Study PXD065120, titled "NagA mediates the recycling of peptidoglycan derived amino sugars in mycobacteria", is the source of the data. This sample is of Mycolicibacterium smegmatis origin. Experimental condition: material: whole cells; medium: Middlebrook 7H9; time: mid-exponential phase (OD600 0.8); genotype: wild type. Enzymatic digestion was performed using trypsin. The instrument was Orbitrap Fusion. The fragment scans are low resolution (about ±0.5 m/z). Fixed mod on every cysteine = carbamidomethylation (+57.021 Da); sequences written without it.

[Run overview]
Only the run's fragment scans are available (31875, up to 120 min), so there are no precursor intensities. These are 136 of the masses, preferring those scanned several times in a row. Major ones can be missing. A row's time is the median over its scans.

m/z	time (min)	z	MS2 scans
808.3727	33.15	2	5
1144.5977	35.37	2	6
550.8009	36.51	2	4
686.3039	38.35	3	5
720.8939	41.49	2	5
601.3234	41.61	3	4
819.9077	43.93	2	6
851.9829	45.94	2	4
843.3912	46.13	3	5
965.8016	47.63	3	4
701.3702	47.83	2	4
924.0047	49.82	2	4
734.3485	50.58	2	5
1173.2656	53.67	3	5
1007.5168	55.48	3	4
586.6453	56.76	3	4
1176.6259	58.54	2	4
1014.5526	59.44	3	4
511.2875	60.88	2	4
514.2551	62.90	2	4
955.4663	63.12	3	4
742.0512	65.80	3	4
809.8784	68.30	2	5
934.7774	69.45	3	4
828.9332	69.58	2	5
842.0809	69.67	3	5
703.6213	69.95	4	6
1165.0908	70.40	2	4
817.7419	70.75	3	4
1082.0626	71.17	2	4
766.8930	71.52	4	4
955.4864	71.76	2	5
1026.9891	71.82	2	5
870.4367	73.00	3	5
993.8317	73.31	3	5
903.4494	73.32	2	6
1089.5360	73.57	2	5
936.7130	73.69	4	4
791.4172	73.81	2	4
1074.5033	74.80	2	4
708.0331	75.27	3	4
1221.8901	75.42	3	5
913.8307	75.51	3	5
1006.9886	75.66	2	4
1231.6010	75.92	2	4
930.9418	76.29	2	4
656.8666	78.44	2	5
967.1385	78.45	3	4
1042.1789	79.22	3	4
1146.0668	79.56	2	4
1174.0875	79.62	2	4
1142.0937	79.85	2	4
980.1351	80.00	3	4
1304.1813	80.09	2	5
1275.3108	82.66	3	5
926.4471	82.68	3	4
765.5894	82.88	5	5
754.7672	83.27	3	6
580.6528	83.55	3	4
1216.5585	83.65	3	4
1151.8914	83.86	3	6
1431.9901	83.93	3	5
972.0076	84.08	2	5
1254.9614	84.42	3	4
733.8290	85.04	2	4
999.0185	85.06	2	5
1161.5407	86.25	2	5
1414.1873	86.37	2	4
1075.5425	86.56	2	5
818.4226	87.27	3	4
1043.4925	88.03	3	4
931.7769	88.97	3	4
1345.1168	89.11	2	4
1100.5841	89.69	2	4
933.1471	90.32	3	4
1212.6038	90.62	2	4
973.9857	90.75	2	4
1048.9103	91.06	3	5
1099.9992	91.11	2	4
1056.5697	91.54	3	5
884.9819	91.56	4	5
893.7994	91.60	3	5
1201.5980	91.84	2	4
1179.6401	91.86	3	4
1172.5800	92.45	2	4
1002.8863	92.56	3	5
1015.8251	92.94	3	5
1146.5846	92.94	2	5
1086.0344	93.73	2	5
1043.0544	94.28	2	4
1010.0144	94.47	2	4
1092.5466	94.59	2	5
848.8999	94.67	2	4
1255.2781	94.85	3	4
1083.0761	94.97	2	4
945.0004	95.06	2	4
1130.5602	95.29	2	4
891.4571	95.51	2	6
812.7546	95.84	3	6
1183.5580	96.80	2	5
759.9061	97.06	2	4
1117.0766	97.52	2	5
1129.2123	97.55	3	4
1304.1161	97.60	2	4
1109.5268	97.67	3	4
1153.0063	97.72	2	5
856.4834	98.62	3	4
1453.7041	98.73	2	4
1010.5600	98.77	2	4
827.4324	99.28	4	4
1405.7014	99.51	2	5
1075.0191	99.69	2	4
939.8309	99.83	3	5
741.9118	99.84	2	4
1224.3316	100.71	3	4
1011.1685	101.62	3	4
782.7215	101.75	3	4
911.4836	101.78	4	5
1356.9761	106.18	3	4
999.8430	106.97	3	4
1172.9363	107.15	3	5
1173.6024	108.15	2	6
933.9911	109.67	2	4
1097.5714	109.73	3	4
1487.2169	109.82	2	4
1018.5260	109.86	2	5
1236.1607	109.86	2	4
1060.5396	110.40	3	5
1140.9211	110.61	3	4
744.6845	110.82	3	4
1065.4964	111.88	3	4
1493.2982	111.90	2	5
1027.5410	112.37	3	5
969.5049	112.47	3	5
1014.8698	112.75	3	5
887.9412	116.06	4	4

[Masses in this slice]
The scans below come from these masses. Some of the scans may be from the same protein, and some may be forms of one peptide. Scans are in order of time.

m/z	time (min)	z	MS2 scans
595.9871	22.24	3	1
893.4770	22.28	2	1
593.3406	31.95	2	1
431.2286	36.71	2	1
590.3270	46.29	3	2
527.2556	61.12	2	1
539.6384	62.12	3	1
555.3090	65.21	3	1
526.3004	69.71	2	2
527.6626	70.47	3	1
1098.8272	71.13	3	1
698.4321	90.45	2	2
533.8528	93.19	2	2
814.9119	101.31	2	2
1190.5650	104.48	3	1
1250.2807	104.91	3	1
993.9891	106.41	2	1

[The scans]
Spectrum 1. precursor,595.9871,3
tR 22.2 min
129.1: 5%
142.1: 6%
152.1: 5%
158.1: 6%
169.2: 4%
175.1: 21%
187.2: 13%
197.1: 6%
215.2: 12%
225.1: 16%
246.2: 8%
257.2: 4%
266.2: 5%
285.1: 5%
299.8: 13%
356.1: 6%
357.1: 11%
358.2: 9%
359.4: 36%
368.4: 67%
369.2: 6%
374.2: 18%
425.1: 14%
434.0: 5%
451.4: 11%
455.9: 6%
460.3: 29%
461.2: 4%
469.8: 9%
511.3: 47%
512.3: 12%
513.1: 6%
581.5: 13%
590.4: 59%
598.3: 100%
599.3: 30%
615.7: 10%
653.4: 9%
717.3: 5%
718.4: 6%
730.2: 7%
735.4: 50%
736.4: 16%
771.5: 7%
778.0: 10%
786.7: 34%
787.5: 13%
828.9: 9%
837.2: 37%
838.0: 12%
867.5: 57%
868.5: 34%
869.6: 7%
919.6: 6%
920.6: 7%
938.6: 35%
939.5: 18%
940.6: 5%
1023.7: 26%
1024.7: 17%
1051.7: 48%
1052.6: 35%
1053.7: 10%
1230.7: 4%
Peptide matches:
- LTNARPVDALHSHQAR (confidence 99%)
From: Transcriptional regulatory protein (MSMEG_4242, A0R031)
Fragment matches: [(175.1, "y1"), (246.2, "y2"), (374.2, "y3"), (511.3, "y4"), (598.3, "y5"), (299.8, "y5++"), (735.4, "y6"), (368.4, "y6++"), (919.6, "y8"), (460.3, "y8++"), (1230.7, "y11"), (615.7, "y11++"), (786.7, "y14++"), (837.2, "y15++"), (215.2, "b2"), (653.4, "b6"), (867.5, "b8"), (938.6, "b9"), (469.8, "b9++"), (1051.7, "b10"), (158.1, "y1-NH3"), (357.1, "y3-NH3"), (717.3, "y6-H2O"), (718.4, "y6-NH3"), (451.4, "y8-H2O++"), (197.1, "b2-H2O"), (920.6, "b9-H2O"), (187.2, "a2"), (590.4, "prec-H2O+++"), (512.3, "y4 isotope"), (599.3, "y5 isotope"), (736.4, "y6 isotope"), (868.5, "b8 isotope"), (939.5, "b9 isotope"), (1052.6, "b10 isotope")]

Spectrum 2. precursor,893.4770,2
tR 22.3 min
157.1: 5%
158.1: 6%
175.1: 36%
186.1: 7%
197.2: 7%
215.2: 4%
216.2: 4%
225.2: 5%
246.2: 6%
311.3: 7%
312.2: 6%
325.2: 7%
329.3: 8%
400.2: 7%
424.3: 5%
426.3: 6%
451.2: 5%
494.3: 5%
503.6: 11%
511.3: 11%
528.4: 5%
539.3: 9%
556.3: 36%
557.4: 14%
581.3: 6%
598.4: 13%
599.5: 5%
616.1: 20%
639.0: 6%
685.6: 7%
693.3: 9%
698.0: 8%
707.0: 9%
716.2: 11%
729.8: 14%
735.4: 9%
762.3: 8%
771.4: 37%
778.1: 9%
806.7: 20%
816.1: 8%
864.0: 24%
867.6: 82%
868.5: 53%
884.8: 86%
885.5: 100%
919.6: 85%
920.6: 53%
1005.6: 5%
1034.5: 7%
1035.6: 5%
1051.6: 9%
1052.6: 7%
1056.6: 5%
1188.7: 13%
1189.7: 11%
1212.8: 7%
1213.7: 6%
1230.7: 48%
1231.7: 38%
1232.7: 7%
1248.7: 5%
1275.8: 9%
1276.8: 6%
The same neutral mass as scan 1, at another charge and at about the same time. Shared peaks include scan 1's y1, y2, y4, y5, y6, y8, y11 and y11++.
Peptide matches:
- LTNARPVDALHSHQAR (confidence 99%)
From: Transcriptional regulatory protein (MSMEG_4242, A0R031)
Fragment matches: [(175.1, "y1"), (246.2, "y2"), (511.3, "y4"), (598.4, "y5"), (735.4, "y6"), (919.6, "y8"), (1230.7, "y11"), (616.1, "y11++"), (729.8, "y13++"), (215.2, "b2"), (329.3, "b3"), (400.2, "b4"), (556.3, "b5"), (867.6, "b8"), (1051.6, "b10"), (1188.7, "b11"), (1275.8, "b12"), (707.0, "b13++"), (806.7, "b15++"), (157.1, "y1-H2O"), (158.1, "y1-NH3"), (494.3, "y4-NH3"), (581.3, "y5-NH3"), (451.2, "y8-H2O++"), (1212.8, "y11-H2O"), (197.2, "b2-H2O"), (311.3, "b3-H2O"), (539.3, "b5-NH3"), (528.4, "a5"), (884.8, "prec-H2O++"), (885.5, "prec-NH3++"), (557.4, "b5 isotope"), (599.5, "y5 isotope"), (868.5, "b8 isotope"), (920.6, "y8 isotope"), (1052.6, "b10 isotope"), (1189.7, "b11 isotope"), (1231.7, "y11 isotope"), (1276.8, "b12 isotope")]

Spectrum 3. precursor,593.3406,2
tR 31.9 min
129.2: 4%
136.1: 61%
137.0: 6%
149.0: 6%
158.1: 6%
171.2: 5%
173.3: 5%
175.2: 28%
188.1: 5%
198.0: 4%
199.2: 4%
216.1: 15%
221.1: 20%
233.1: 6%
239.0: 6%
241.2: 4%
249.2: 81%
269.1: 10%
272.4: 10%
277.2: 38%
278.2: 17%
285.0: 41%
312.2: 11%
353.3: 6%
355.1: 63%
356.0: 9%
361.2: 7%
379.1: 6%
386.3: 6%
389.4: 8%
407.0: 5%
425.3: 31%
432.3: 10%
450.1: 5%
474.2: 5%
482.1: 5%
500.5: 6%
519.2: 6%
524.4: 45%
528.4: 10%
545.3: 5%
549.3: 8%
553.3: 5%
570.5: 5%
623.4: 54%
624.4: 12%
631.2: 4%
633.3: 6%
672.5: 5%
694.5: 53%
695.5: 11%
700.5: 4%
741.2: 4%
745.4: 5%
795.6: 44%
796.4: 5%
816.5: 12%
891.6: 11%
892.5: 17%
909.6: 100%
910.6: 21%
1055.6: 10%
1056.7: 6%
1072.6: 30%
Peptide matches:
- IYNTAVVIHR (confidence 99%)
From: Glutamine-dependent NAD(+) synthetase (nadE, I7GDU2)
Fragment matches: [(175.2, "y1"), (312.2, "y2"), (425.3, "y3"), (524.4, "y4"), (623.4, "y5"), (694.5, "y6"), (795.6, "y7"), (909.6, "y8"), (1072.6, "y9"), (277.2, "b2"), (158.1, "y1-NH3"), (891.6, "y8-H2O"), (892.5, "y8-NH3"), (1055.6, "y9-NH3"), (474.2, "b4-H2O"), (545.3, "b5-H2O"), (249.2, "a2"), (136.1, "imm(Y)"), (624.4, "y5 isotope"), (695.5, "y6 isotope"), (796.4, "y7 isotope"), (910.6, "y8 isotope"), (1056.7, "y9-NH3 isotope")]

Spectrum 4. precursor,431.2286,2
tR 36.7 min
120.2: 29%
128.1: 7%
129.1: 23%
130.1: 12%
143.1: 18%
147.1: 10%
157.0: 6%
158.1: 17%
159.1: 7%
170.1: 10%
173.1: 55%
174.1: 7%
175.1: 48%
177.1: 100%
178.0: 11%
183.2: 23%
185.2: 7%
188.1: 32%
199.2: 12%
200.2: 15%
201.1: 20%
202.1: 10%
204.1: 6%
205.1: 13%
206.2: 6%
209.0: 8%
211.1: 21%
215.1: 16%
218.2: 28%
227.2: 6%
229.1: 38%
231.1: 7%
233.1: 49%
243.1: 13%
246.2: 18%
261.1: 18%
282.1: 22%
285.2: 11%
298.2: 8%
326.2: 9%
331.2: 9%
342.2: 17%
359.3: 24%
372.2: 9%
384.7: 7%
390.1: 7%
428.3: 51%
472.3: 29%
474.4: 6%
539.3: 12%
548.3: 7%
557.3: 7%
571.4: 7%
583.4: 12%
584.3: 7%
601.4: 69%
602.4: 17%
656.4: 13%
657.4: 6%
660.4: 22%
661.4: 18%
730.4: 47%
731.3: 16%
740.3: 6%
Peptide matches:
- MEELLAR (confidence 99%)
From: Ribosome-binding factor A (rbfA, A0QVM8)
Fragment matches: [(175.1, "y1"), (246.2, "y2"), (359.3, "y3"), (472.3, "y4"), (601.4, "y5"), (730.4, "y6"), (261.1, "b2"), (390.1, "b3"), (157.0, "y1-H2O"), (158.1, "y1-NH3"), (229.1, "y2-NH3"), (342.2, "y3-NH3"), (243.1, "b2-H2O"), (233.1, "a2"), (602.4, "y5 isotope"), (731.3, "y6 isotope")]

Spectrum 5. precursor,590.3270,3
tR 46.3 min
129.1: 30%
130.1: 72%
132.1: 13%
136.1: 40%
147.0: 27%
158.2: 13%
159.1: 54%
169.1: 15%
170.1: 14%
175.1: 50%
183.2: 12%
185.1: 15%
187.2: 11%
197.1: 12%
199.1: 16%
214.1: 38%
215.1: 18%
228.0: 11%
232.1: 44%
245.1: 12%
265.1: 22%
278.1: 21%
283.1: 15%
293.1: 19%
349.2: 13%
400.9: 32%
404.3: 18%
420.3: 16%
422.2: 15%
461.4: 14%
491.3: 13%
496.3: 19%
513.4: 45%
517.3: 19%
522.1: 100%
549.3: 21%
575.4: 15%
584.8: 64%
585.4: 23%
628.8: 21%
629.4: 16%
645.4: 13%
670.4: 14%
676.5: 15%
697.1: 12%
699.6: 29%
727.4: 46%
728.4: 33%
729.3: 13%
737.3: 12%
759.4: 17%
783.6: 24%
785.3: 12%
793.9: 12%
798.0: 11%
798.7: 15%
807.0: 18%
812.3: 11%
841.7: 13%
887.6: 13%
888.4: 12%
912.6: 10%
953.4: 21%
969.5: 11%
Peptide matches:
- RAVADVDLELIRNER (confidence 99%)
From: Glutamine-dependent NAD(+) synthetase (nadE, I7GDU2)
Fragment matches: [(175.1, "y1"), (400.9, "y6++"), (522.1, "y8++"), (628.8, "y10++"), (807.0, "y14++"), (228.0, "b2"), (513.4, "b5"), (727.4, "b7"), (969.5, "b9"), (676.5, "b12++"), (670.4, "y5-NH3"), (496.3, "b5-NH3"), (129.1, "a1"), (798.0, "b14++ or y14-H2O++"), (584.8, "prec-H2O+++")]

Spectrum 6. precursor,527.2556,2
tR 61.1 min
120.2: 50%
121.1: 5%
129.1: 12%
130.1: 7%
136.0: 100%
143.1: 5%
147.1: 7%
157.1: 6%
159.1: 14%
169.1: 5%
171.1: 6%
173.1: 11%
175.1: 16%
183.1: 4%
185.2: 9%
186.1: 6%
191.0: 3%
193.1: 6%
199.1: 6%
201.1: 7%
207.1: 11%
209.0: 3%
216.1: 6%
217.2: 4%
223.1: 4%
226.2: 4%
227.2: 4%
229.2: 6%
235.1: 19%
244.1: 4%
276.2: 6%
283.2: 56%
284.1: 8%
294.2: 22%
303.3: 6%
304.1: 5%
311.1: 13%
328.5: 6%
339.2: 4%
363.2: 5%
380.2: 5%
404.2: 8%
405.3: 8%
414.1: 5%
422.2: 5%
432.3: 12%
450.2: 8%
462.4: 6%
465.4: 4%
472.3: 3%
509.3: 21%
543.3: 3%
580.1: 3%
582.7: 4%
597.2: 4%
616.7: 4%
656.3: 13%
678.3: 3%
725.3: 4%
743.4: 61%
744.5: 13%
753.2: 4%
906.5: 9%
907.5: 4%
Peptide matches:
- FYSFSQFK (confidence 99%)
From: Glutamine-dependent NAD(+) synthetase (nadE, I7GDU2)
Fragment matches: [(147.1, "y1"), (294.2, "y2"), (422.2, "y3"), (509.3, "y4"), (656.3, "y5"), (743.4, "y6"), (906.5, "y7"), (311.1, "b2"), (129.1, "y1-H2O"), (276.2, "y2-H2O"), (404.2, "y3-H2O"), (725.3, "y6-H2O"), (380.2, "b3-H2O"), (283.2, "a2"), (136.0, "imm(Y)"), (744.5, "y6 isotope")]

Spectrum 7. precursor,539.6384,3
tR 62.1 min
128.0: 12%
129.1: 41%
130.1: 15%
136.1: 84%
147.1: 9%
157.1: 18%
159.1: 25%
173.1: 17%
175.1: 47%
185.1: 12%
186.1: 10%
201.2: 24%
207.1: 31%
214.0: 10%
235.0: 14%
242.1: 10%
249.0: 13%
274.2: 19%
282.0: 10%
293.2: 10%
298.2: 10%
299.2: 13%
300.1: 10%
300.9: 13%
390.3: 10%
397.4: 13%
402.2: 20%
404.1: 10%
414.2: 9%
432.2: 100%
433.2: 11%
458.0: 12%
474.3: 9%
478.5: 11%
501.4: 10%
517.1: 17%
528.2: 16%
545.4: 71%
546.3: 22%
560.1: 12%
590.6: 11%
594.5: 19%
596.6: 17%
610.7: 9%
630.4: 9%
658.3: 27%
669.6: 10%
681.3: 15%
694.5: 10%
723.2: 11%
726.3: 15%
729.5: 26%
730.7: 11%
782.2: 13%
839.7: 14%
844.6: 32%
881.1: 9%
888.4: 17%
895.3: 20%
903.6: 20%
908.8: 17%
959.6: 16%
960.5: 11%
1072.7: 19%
Peptide matches:
- AKLGPEYEALIGTVR (confidence 98%)
From: Transcriptional regulatory protein glnR (MSMEI_5631, I7GEU0)
Fragment matches: [(175.1, "y1"), (274.2, "y2"), (432.2, "y4"), (545.4, "y5"), (658.3, "y6"), (729.5, "y7"), (888.4, "b8"), (959.6, "b9"), (1072.7, "b10"), (414.2, "y4-H2O"), (157.1, "y1-H2O or b3++"), (136.1, "imm(Y)"), (433.2, "y4 isotope"), (546.3, "y5 isotope"), (960.5, "b9 isotope")]

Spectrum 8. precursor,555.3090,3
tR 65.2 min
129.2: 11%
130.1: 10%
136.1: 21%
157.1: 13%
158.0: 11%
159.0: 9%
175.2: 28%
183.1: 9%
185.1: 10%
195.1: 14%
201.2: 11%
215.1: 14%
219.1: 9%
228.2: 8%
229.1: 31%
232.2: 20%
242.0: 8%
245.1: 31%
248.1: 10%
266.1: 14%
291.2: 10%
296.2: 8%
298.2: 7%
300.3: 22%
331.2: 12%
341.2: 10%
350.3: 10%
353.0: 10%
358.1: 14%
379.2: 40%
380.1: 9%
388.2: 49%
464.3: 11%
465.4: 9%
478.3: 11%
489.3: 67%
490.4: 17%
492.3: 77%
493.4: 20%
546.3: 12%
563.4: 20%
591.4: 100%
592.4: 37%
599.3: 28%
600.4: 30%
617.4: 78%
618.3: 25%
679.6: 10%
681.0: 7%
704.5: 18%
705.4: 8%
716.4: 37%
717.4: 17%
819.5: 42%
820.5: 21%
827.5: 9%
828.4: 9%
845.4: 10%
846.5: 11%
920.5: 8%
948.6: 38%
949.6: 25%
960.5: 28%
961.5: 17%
Peptide matches:
- HGALLVLDEVQTGVGR (confidence 99%)
From: Acetylornithine aminotransferase (argD, A0QYS9)
Fragment matches: [(175.2, "y1"), (232.2, "y2"), (331.2, "y3"), (388.2, "y4"), (489.3, "y5"), (245.1, "y5++"), (617.4, "y6"), (716.4, "y7"), (845.4, "y8"), (960.5, "y9"), (195.1, "b2"), (266.1, "b3"), (379.2, "b4"), (492.3, "b5"), (591.4, "b6"), (296.2, "b6++"), (704.5, "b7"), (353.0, "b7++"), (819.5, "b8"), (948.6, "b9"), (157.1, "y1-H2O"), (599.3, "y6-H2O"), (827.5, "y8-H2O"), (248.1, "b3-H2O"), (464.3, "a5"), (563.4, "a6"), (920.5, "a9"), (380.1, "b4 isotope"), (490.4, "y5 isotope"), (493.4, "b5 isotope"), (592.4, "b6 isotope"), (618.3, "y6 isotope"), (705.4, "b7 isotope"), (717.4, "y7 isotope"), (820.5, "b8 isotope"), (949.6, "b9 isotope"), (961.5, "y9 isotope")]

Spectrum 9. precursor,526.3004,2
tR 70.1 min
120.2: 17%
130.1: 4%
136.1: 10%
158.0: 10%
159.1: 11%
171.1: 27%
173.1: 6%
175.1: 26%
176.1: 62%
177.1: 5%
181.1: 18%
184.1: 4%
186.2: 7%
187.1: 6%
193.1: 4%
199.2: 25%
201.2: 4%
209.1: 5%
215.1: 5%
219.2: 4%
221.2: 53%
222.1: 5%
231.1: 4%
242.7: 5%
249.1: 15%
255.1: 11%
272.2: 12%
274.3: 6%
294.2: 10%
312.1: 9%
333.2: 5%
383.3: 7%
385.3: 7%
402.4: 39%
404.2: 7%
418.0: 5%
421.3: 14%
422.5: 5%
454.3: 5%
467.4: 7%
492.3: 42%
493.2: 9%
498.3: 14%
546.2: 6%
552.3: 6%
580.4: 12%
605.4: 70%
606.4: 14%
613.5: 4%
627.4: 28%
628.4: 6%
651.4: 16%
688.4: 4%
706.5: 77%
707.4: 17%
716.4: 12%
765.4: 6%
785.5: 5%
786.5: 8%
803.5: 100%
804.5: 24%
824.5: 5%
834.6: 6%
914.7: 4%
Peptide matches:
- FTPTLAFVR (confidence 99%)
From: Ribosome-binding factor A (rbfA, A0QVM8)
Fragment matches: [(175.1, "y1"), (274.3, "y2"), (421.3, "y3"), (492.3, "y4"), (605.4, "y5"), (706.5, "y6"), (803.5, "y7"), (402.4, "y7++"), (249.1, "b2"), (404.2, "y3-NH3"), (688.4, "y6-H2O"), (785.5, "y7-H2O"), (786.5, "y7-NH3"), (231.1, "b2-H2O"), (613.5, "b6-H2O"), (221.2, "a2"), (422.5, "y3 isotope"), (493.2, "y4 isotope"), (606.4, "y5 isotope"), (707.4, "y6 isotope"), (804.5, "y7 isotope")]

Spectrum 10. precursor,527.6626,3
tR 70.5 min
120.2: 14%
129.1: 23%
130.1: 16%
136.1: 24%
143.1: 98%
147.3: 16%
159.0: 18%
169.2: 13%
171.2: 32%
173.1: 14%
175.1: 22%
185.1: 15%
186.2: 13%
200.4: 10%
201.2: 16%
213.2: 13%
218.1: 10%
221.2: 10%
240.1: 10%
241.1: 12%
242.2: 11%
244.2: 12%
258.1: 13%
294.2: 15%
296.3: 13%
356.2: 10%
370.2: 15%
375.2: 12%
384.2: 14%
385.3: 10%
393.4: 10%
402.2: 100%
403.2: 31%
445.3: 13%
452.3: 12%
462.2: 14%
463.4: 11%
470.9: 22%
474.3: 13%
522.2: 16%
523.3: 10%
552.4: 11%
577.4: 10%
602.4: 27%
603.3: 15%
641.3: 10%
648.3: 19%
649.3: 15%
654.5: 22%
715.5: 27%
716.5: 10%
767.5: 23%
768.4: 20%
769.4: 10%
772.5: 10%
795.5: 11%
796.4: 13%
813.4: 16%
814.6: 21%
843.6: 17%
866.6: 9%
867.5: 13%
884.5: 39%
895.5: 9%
Peptide matches:
- GKGLLQGIVLTVPSAK (confidence 99%)
From: Acetylornithine aminotransferase (argD, A0QYS9)
Fragment matches: [(147.3, "y1"), (218.1, "y2"), (402.2, "y4"), (602.4, "y6"), (715.5, "y7"), (814.6, "y8"), (654.5, "b7"), (767.5, "b8"), (866.6, "b9"), (129.1, "y1-H2O"), (201.2, "y2-NH3"), (169.2, "b2-NH3"), (403.2, "y4 isotope"), (716.5, "y7 isotope")]

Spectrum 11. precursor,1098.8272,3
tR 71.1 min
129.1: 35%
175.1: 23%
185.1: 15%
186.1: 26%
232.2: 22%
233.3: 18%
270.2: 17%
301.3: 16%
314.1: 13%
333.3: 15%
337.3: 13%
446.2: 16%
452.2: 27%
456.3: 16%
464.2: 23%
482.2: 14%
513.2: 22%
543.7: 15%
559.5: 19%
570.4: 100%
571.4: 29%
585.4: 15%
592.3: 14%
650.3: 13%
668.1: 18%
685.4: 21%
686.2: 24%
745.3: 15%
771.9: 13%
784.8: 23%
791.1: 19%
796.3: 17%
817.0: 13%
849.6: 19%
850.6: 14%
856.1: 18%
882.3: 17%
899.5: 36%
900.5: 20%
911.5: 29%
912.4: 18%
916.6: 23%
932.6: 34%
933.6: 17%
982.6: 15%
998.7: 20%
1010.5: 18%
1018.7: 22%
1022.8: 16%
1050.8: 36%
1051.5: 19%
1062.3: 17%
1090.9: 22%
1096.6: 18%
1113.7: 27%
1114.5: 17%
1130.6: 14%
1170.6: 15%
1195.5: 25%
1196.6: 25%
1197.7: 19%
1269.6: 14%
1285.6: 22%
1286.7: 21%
Peptide matches:
- GKPPAADASGEDVPDGPDEGFGDDVDVDGPLAGR (confidence 90%)
From: Transcriptional regulatory protein glnR (MSMEI_5631, I7GEU0)
Fragment matches: [(175.1, "y1"), (232.2, "y2"), (513.2, "y5"), (570.4, "y6"), (685.4, "y7"), (899.5, "y9"), (1113.7, "y11"), (1285.6, "y13"), (1050.8, "y21++"), (186.1, "b2"), (1195.5, "b13"), (1096.6, "b12 or y11-NH3"), (571.4, "y6 isotope"), (900.5, "y9 isotope"), (1114.5, "y11 isotope"), (1286.7, "y13 isotope")]

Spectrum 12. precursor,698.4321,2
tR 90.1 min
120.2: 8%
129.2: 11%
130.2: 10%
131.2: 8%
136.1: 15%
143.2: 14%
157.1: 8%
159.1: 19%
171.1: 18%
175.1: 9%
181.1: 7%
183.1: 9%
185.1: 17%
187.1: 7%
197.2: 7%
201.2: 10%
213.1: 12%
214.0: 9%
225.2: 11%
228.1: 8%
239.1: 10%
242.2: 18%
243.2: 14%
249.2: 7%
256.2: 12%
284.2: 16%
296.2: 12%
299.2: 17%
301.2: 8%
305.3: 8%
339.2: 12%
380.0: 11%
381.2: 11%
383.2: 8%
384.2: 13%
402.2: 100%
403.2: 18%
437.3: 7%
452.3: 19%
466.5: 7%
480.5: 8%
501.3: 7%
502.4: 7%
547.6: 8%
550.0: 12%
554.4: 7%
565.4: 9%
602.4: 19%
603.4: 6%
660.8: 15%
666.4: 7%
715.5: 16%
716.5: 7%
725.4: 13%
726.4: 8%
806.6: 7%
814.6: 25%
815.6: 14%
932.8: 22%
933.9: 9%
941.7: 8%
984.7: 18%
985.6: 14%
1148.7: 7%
Compared with scan 10, the neutral mass is about 185.12 Da lighter. The peaks in common include that scan's y4, y6, y7 and y8.
Peptide matches:
- GLLQGIVLTVPSAK (confidence 99%)
From: Acetylornithine aminotransferase (argD, A0QYS9)
Fragment matches: [(305.3, "y3"), (402.2, "y4"), (501.3, "y5"), (602.4, "y6"), (715.5, "y7"), (814.6, "y8"), (984.7, "y10"), (171.1, "b2"), (284.2, "b3"), (129.2, "y1-H2O"), (201.2, "y2-NH3"), (452.3, "b5-NH3"), (565.4, "b6-NH3"), (143.2, "a2"), (256.2, "a3"), (554.4, "a6"), (384.2, "a4 or y4-H2O"), (403.2, "y4 isotope"), (603.4, "y6 isotope"), (716.5, "y7 isotope"), (815.6, "y8 isotope"), (985.6, "y10 isotope")]

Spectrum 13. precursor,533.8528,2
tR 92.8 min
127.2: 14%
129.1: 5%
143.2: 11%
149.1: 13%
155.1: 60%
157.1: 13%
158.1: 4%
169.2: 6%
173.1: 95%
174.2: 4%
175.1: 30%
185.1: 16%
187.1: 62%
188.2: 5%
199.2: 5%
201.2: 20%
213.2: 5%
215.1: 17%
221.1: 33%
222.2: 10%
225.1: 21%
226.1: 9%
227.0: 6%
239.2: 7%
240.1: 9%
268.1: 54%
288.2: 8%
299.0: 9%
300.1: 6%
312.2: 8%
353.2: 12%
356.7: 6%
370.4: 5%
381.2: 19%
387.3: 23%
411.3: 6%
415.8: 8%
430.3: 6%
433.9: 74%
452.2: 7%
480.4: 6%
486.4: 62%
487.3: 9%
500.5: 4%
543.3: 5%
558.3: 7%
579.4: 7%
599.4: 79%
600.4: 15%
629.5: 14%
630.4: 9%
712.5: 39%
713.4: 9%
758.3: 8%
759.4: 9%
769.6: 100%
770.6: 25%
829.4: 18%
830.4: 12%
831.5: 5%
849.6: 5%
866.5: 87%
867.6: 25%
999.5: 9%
Peptide matches:
- SLPGLLVVLR (confidence 99%)
From: Transcriptional regulatory protein (MSMEG_4242, A0R031)
Fragment matches: [(175.1, "y1"), (288.2, "y2"), (387.3, "y3"), (486.4, "y4"), (599.4, "y5"), (712.5, "y6"), (769.6, "y7"), (866.5, "y8"), (433.9, "y8++"), (201.2, "b2"), (157.1, "y1-H2O"), (370.4, "y3-NH3"), (849.6, "y8-NH3"), (173.1, "a2"), (487.3, "y4 isotope"), (600.4, "y5 isotope"), (713.4, "y6 isotope"), (770.6, "y7 isotope"), (867.6, "y8 isotope")]

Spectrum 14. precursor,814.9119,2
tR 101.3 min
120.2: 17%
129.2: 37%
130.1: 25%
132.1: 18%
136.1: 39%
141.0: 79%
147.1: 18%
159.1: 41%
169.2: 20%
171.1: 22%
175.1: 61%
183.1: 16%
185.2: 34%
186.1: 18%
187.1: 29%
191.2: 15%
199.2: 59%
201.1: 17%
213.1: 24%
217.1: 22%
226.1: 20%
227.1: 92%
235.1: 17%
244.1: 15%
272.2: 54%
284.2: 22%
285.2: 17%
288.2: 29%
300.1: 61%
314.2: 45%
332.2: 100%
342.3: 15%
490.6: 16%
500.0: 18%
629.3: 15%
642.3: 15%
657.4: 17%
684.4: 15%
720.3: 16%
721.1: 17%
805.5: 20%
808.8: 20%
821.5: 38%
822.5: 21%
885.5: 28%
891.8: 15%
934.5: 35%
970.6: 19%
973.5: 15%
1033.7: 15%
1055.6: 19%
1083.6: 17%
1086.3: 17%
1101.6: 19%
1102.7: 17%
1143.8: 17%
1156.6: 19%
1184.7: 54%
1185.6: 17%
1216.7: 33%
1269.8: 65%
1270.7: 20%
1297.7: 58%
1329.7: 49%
Peptide matches:
- IWLDEIEREIPES (confidence 99%)
From: Glutamine-dependent NAD(+) synthetase (nadE, I7GDU2)
Fragment matches: [(235.1, "y2"), (332.2, "y3"), (1101.6, "y9"), (1216.7, "y10"), (1329.7, "y11"), (300.1, "b2"), (657.4, "b5"), (1055.6, "b8"), (1184.7, "b9"), (1297.7, "b10"), (217.1, "y2-H2O"), (314.2, "y3-H2O"), (1083.6, "y9-H2O"), (272.2, "a2"), (629.3, "a5"), (1156.6, "a9"), (159.1, "imm(W)"), (1185.6, "b9 isotope")]

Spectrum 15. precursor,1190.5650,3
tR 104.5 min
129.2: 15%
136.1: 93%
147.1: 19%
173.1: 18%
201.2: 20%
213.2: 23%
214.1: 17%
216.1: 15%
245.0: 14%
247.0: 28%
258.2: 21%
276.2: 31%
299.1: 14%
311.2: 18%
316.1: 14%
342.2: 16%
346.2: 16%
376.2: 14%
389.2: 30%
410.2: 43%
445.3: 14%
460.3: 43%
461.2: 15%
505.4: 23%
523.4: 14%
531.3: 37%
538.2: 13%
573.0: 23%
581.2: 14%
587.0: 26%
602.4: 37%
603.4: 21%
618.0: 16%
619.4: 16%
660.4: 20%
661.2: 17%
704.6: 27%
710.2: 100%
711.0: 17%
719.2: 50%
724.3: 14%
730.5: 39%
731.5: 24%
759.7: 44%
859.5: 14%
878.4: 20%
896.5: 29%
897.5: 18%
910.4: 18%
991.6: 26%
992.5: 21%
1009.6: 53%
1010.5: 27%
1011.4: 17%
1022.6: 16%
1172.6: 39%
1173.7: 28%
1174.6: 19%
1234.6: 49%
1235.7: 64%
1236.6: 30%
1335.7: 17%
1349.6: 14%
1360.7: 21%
Peptide matches:
- VSGDLHDATLYYTVLGASLDEDPDYEGAAAALEK (confidence 99%)
From: Ribosome-binding factor A (rbfA, A0QVM8)
Fragment matches: [(147.1, "y1"), (276.2, "y2"), (389.2, "y3"), (460.3, "y4"), (531.3, "y5"), (602.4, "y6"), (730.5, "y8"), (859.5, "y9"), (1022.6, "y10"), (1234.6, "y12"), (618.0, "y12++"), (1349.6, "y13"), (724.3, "b7"), (896.5, "b9"), (1009.6, "b10"), (505.4, "b10++"), (1172.6, "b11"), (587.0, "b11++"), (1335.7, "b12"), (719.2, "b13++"), (129.2, "y1-H2O"), (258.2, "y2-H2O"), (878.4, "b9-H2O"), (991.6, "b10-H2O"), (216.1, "a3"), (136.1, "imm(Y)"), (461.2, "y4 isotope"), (731.5, "y8 isotope"), (1010.5, "b10 isotope"), (1173.7, "b11 isotope")]

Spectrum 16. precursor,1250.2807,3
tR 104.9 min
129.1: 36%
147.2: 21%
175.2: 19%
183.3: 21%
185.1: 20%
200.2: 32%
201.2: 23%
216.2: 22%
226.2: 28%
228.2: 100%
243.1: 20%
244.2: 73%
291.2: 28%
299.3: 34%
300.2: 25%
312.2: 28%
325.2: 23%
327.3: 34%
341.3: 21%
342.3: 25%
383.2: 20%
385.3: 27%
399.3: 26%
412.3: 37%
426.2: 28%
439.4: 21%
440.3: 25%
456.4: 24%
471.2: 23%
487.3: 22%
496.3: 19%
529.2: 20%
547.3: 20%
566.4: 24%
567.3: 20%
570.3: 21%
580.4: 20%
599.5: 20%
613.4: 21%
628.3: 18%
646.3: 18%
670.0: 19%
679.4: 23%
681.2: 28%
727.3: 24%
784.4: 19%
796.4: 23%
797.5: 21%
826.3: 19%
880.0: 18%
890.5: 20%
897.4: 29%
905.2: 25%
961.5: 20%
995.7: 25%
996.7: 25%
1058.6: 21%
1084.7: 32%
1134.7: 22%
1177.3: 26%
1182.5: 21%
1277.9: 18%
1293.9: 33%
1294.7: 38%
Peptide matches:
- GGIVLGTGDLSEIALGWSTYGVGDQMSHYNVNGGVPK (confidence 90%)
From: Glutamine-dependent NAD(+) synthetase (nadE, I7GDU2)
Fragment matches: [(147.2, "y1"), (244.2, "y2"), (784.4, "y8"), (1084.7, "y10"), (880.0, "y17++"), (961.5, "y18++"), (1177.3, "y22++"), (228.2, "b3"), (327.3, "b4"), (129.1, "y1-H2O"), (226.2, "y2-H2O"), (580.4, "b7-H2O"), (200.2, "a3"), (299.3, "a4"), (412.3, "a5"), (440.3, "b5 or y5-NH3")]

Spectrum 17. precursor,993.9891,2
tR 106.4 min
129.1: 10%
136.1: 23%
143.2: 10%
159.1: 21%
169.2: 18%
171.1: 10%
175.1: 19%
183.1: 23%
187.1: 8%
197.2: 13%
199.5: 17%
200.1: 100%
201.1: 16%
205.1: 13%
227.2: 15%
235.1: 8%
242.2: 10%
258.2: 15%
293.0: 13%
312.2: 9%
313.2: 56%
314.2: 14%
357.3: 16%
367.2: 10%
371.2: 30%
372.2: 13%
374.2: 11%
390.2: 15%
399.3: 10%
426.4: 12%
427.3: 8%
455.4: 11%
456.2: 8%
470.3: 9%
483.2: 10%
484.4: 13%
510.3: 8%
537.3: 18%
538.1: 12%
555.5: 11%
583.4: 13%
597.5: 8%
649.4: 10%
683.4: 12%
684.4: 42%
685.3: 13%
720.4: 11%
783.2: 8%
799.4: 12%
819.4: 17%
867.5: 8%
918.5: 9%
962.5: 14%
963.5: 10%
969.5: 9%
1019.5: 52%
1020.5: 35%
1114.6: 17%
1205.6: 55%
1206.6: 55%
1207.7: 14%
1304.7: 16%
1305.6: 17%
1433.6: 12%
Peptide matches:
- AQLLQEVWGYDFFGGTR (confidence 99%)
From: Transcriptional regulatory protein glnR (MSMEI_5631, I7GEU0)
Fragment matches: [(175.1, "y1"), (390.2, "y4"), (684.4, "y6"), (799.4, "y7"), (962.5, "y8"), (1019.5, "y9"), (510.3, "y9++"), (1205.6, "y10"), (1304.7, "y11"), (1433.6, "y12"), (200.1, "b2"), (313.2, "b3"), (426.4, "b4"), (683.4, "b6"), (258.2, "y2-H2O"), (183.1, "b2-NH3"), (537.3, "y5 or b5-NH3"), (136.1, "imm(Y)"), (159.1, "imm(W)"), (685.3, "y6 isotope"), (963.5, "y8 isotope"), (1020.5, "y9 isotope")]

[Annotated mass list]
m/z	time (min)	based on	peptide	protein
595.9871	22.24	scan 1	LTNARPVDALHSHQAR	Transcriptional regulatory protein (A0R031)
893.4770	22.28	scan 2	LTNARPVDALHSHQAR	Transcriptional regulatory protein (A0R031)
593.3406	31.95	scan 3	IYNTAVVIHR	nadE
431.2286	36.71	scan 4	MEELLAR	rbfA
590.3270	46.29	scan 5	RAVADVDLELIRNER	nadE
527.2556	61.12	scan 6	FYSFSQFK	nadE
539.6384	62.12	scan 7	AKLGPEYEALIGTVR	Transcriptional regulatory protein glnR (I7GEU0)
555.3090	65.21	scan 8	HGALLVLDEVQTGVGR	argD
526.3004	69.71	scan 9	FTPTLAFVR	rbfA
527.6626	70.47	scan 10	GKGLLQGIVLTVPSAK	argD
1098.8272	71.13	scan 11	GKPPAADASGEDVPDGPDEGFGDDVDVDGPLAGR	Transcriptional regulatory protein glnR (I7GEU0)
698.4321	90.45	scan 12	GLLQGIVLTVPSAK	argD
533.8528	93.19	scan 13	SLPGLLVVLR	Transcriptional regulatory protein (A0R031)
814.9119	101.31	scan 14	IWLDEIEREIPES	nadE
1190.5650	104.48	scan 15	VSGDLHDATLYYTVLGASLDEDPDYEGAAAALEK	rbfA
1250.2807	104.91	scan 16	GGIVLGTGDLSEIALGWSTYGVGDQMSHYNVNGGVPK	nadE
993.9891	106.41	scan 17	AQLLQEVWGYDFFGGTR	Transcriptional regulatory protein glnR (I7GEU0)

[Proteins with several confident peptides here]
- Scans 1, 2 and 13: 2 peptides of Transcriptional regulatory protein (MSMEG_4242, A0R031). These scans cover residues 68-77 and 108-123 of its 134 residues.
- Scans 3, 5, 6, 14 and 16: 5 peptides of Glutamine-dependent NAD(+) synthetase (nadE, I7GDU2). These scans cover residues 103-112, 269-283, 474-510, 629-636 and 668-680 of its 680 residues.
- Scans 4, 9 and 15: 3 peptides of Ribosome-binding factor A (rbfA, A0QVM8). These scans cover residues 41-74, 91-99 and 109-115 of its 156 residues.
- Scans 7, 11 and 17: 3 peptides of Transcriptional regulatory protein glnR (MSMEI_5631, I7GEU0). These scans cover residues 172-188, 199-213 and 225-258 of its 262 residues.
- Scans 8, 10 and 12: 3 peptides of Acetylornithine aminotransferase (argD, A0QYS9). These scans cover residues 207-222 and 323-338 of its 390 residues.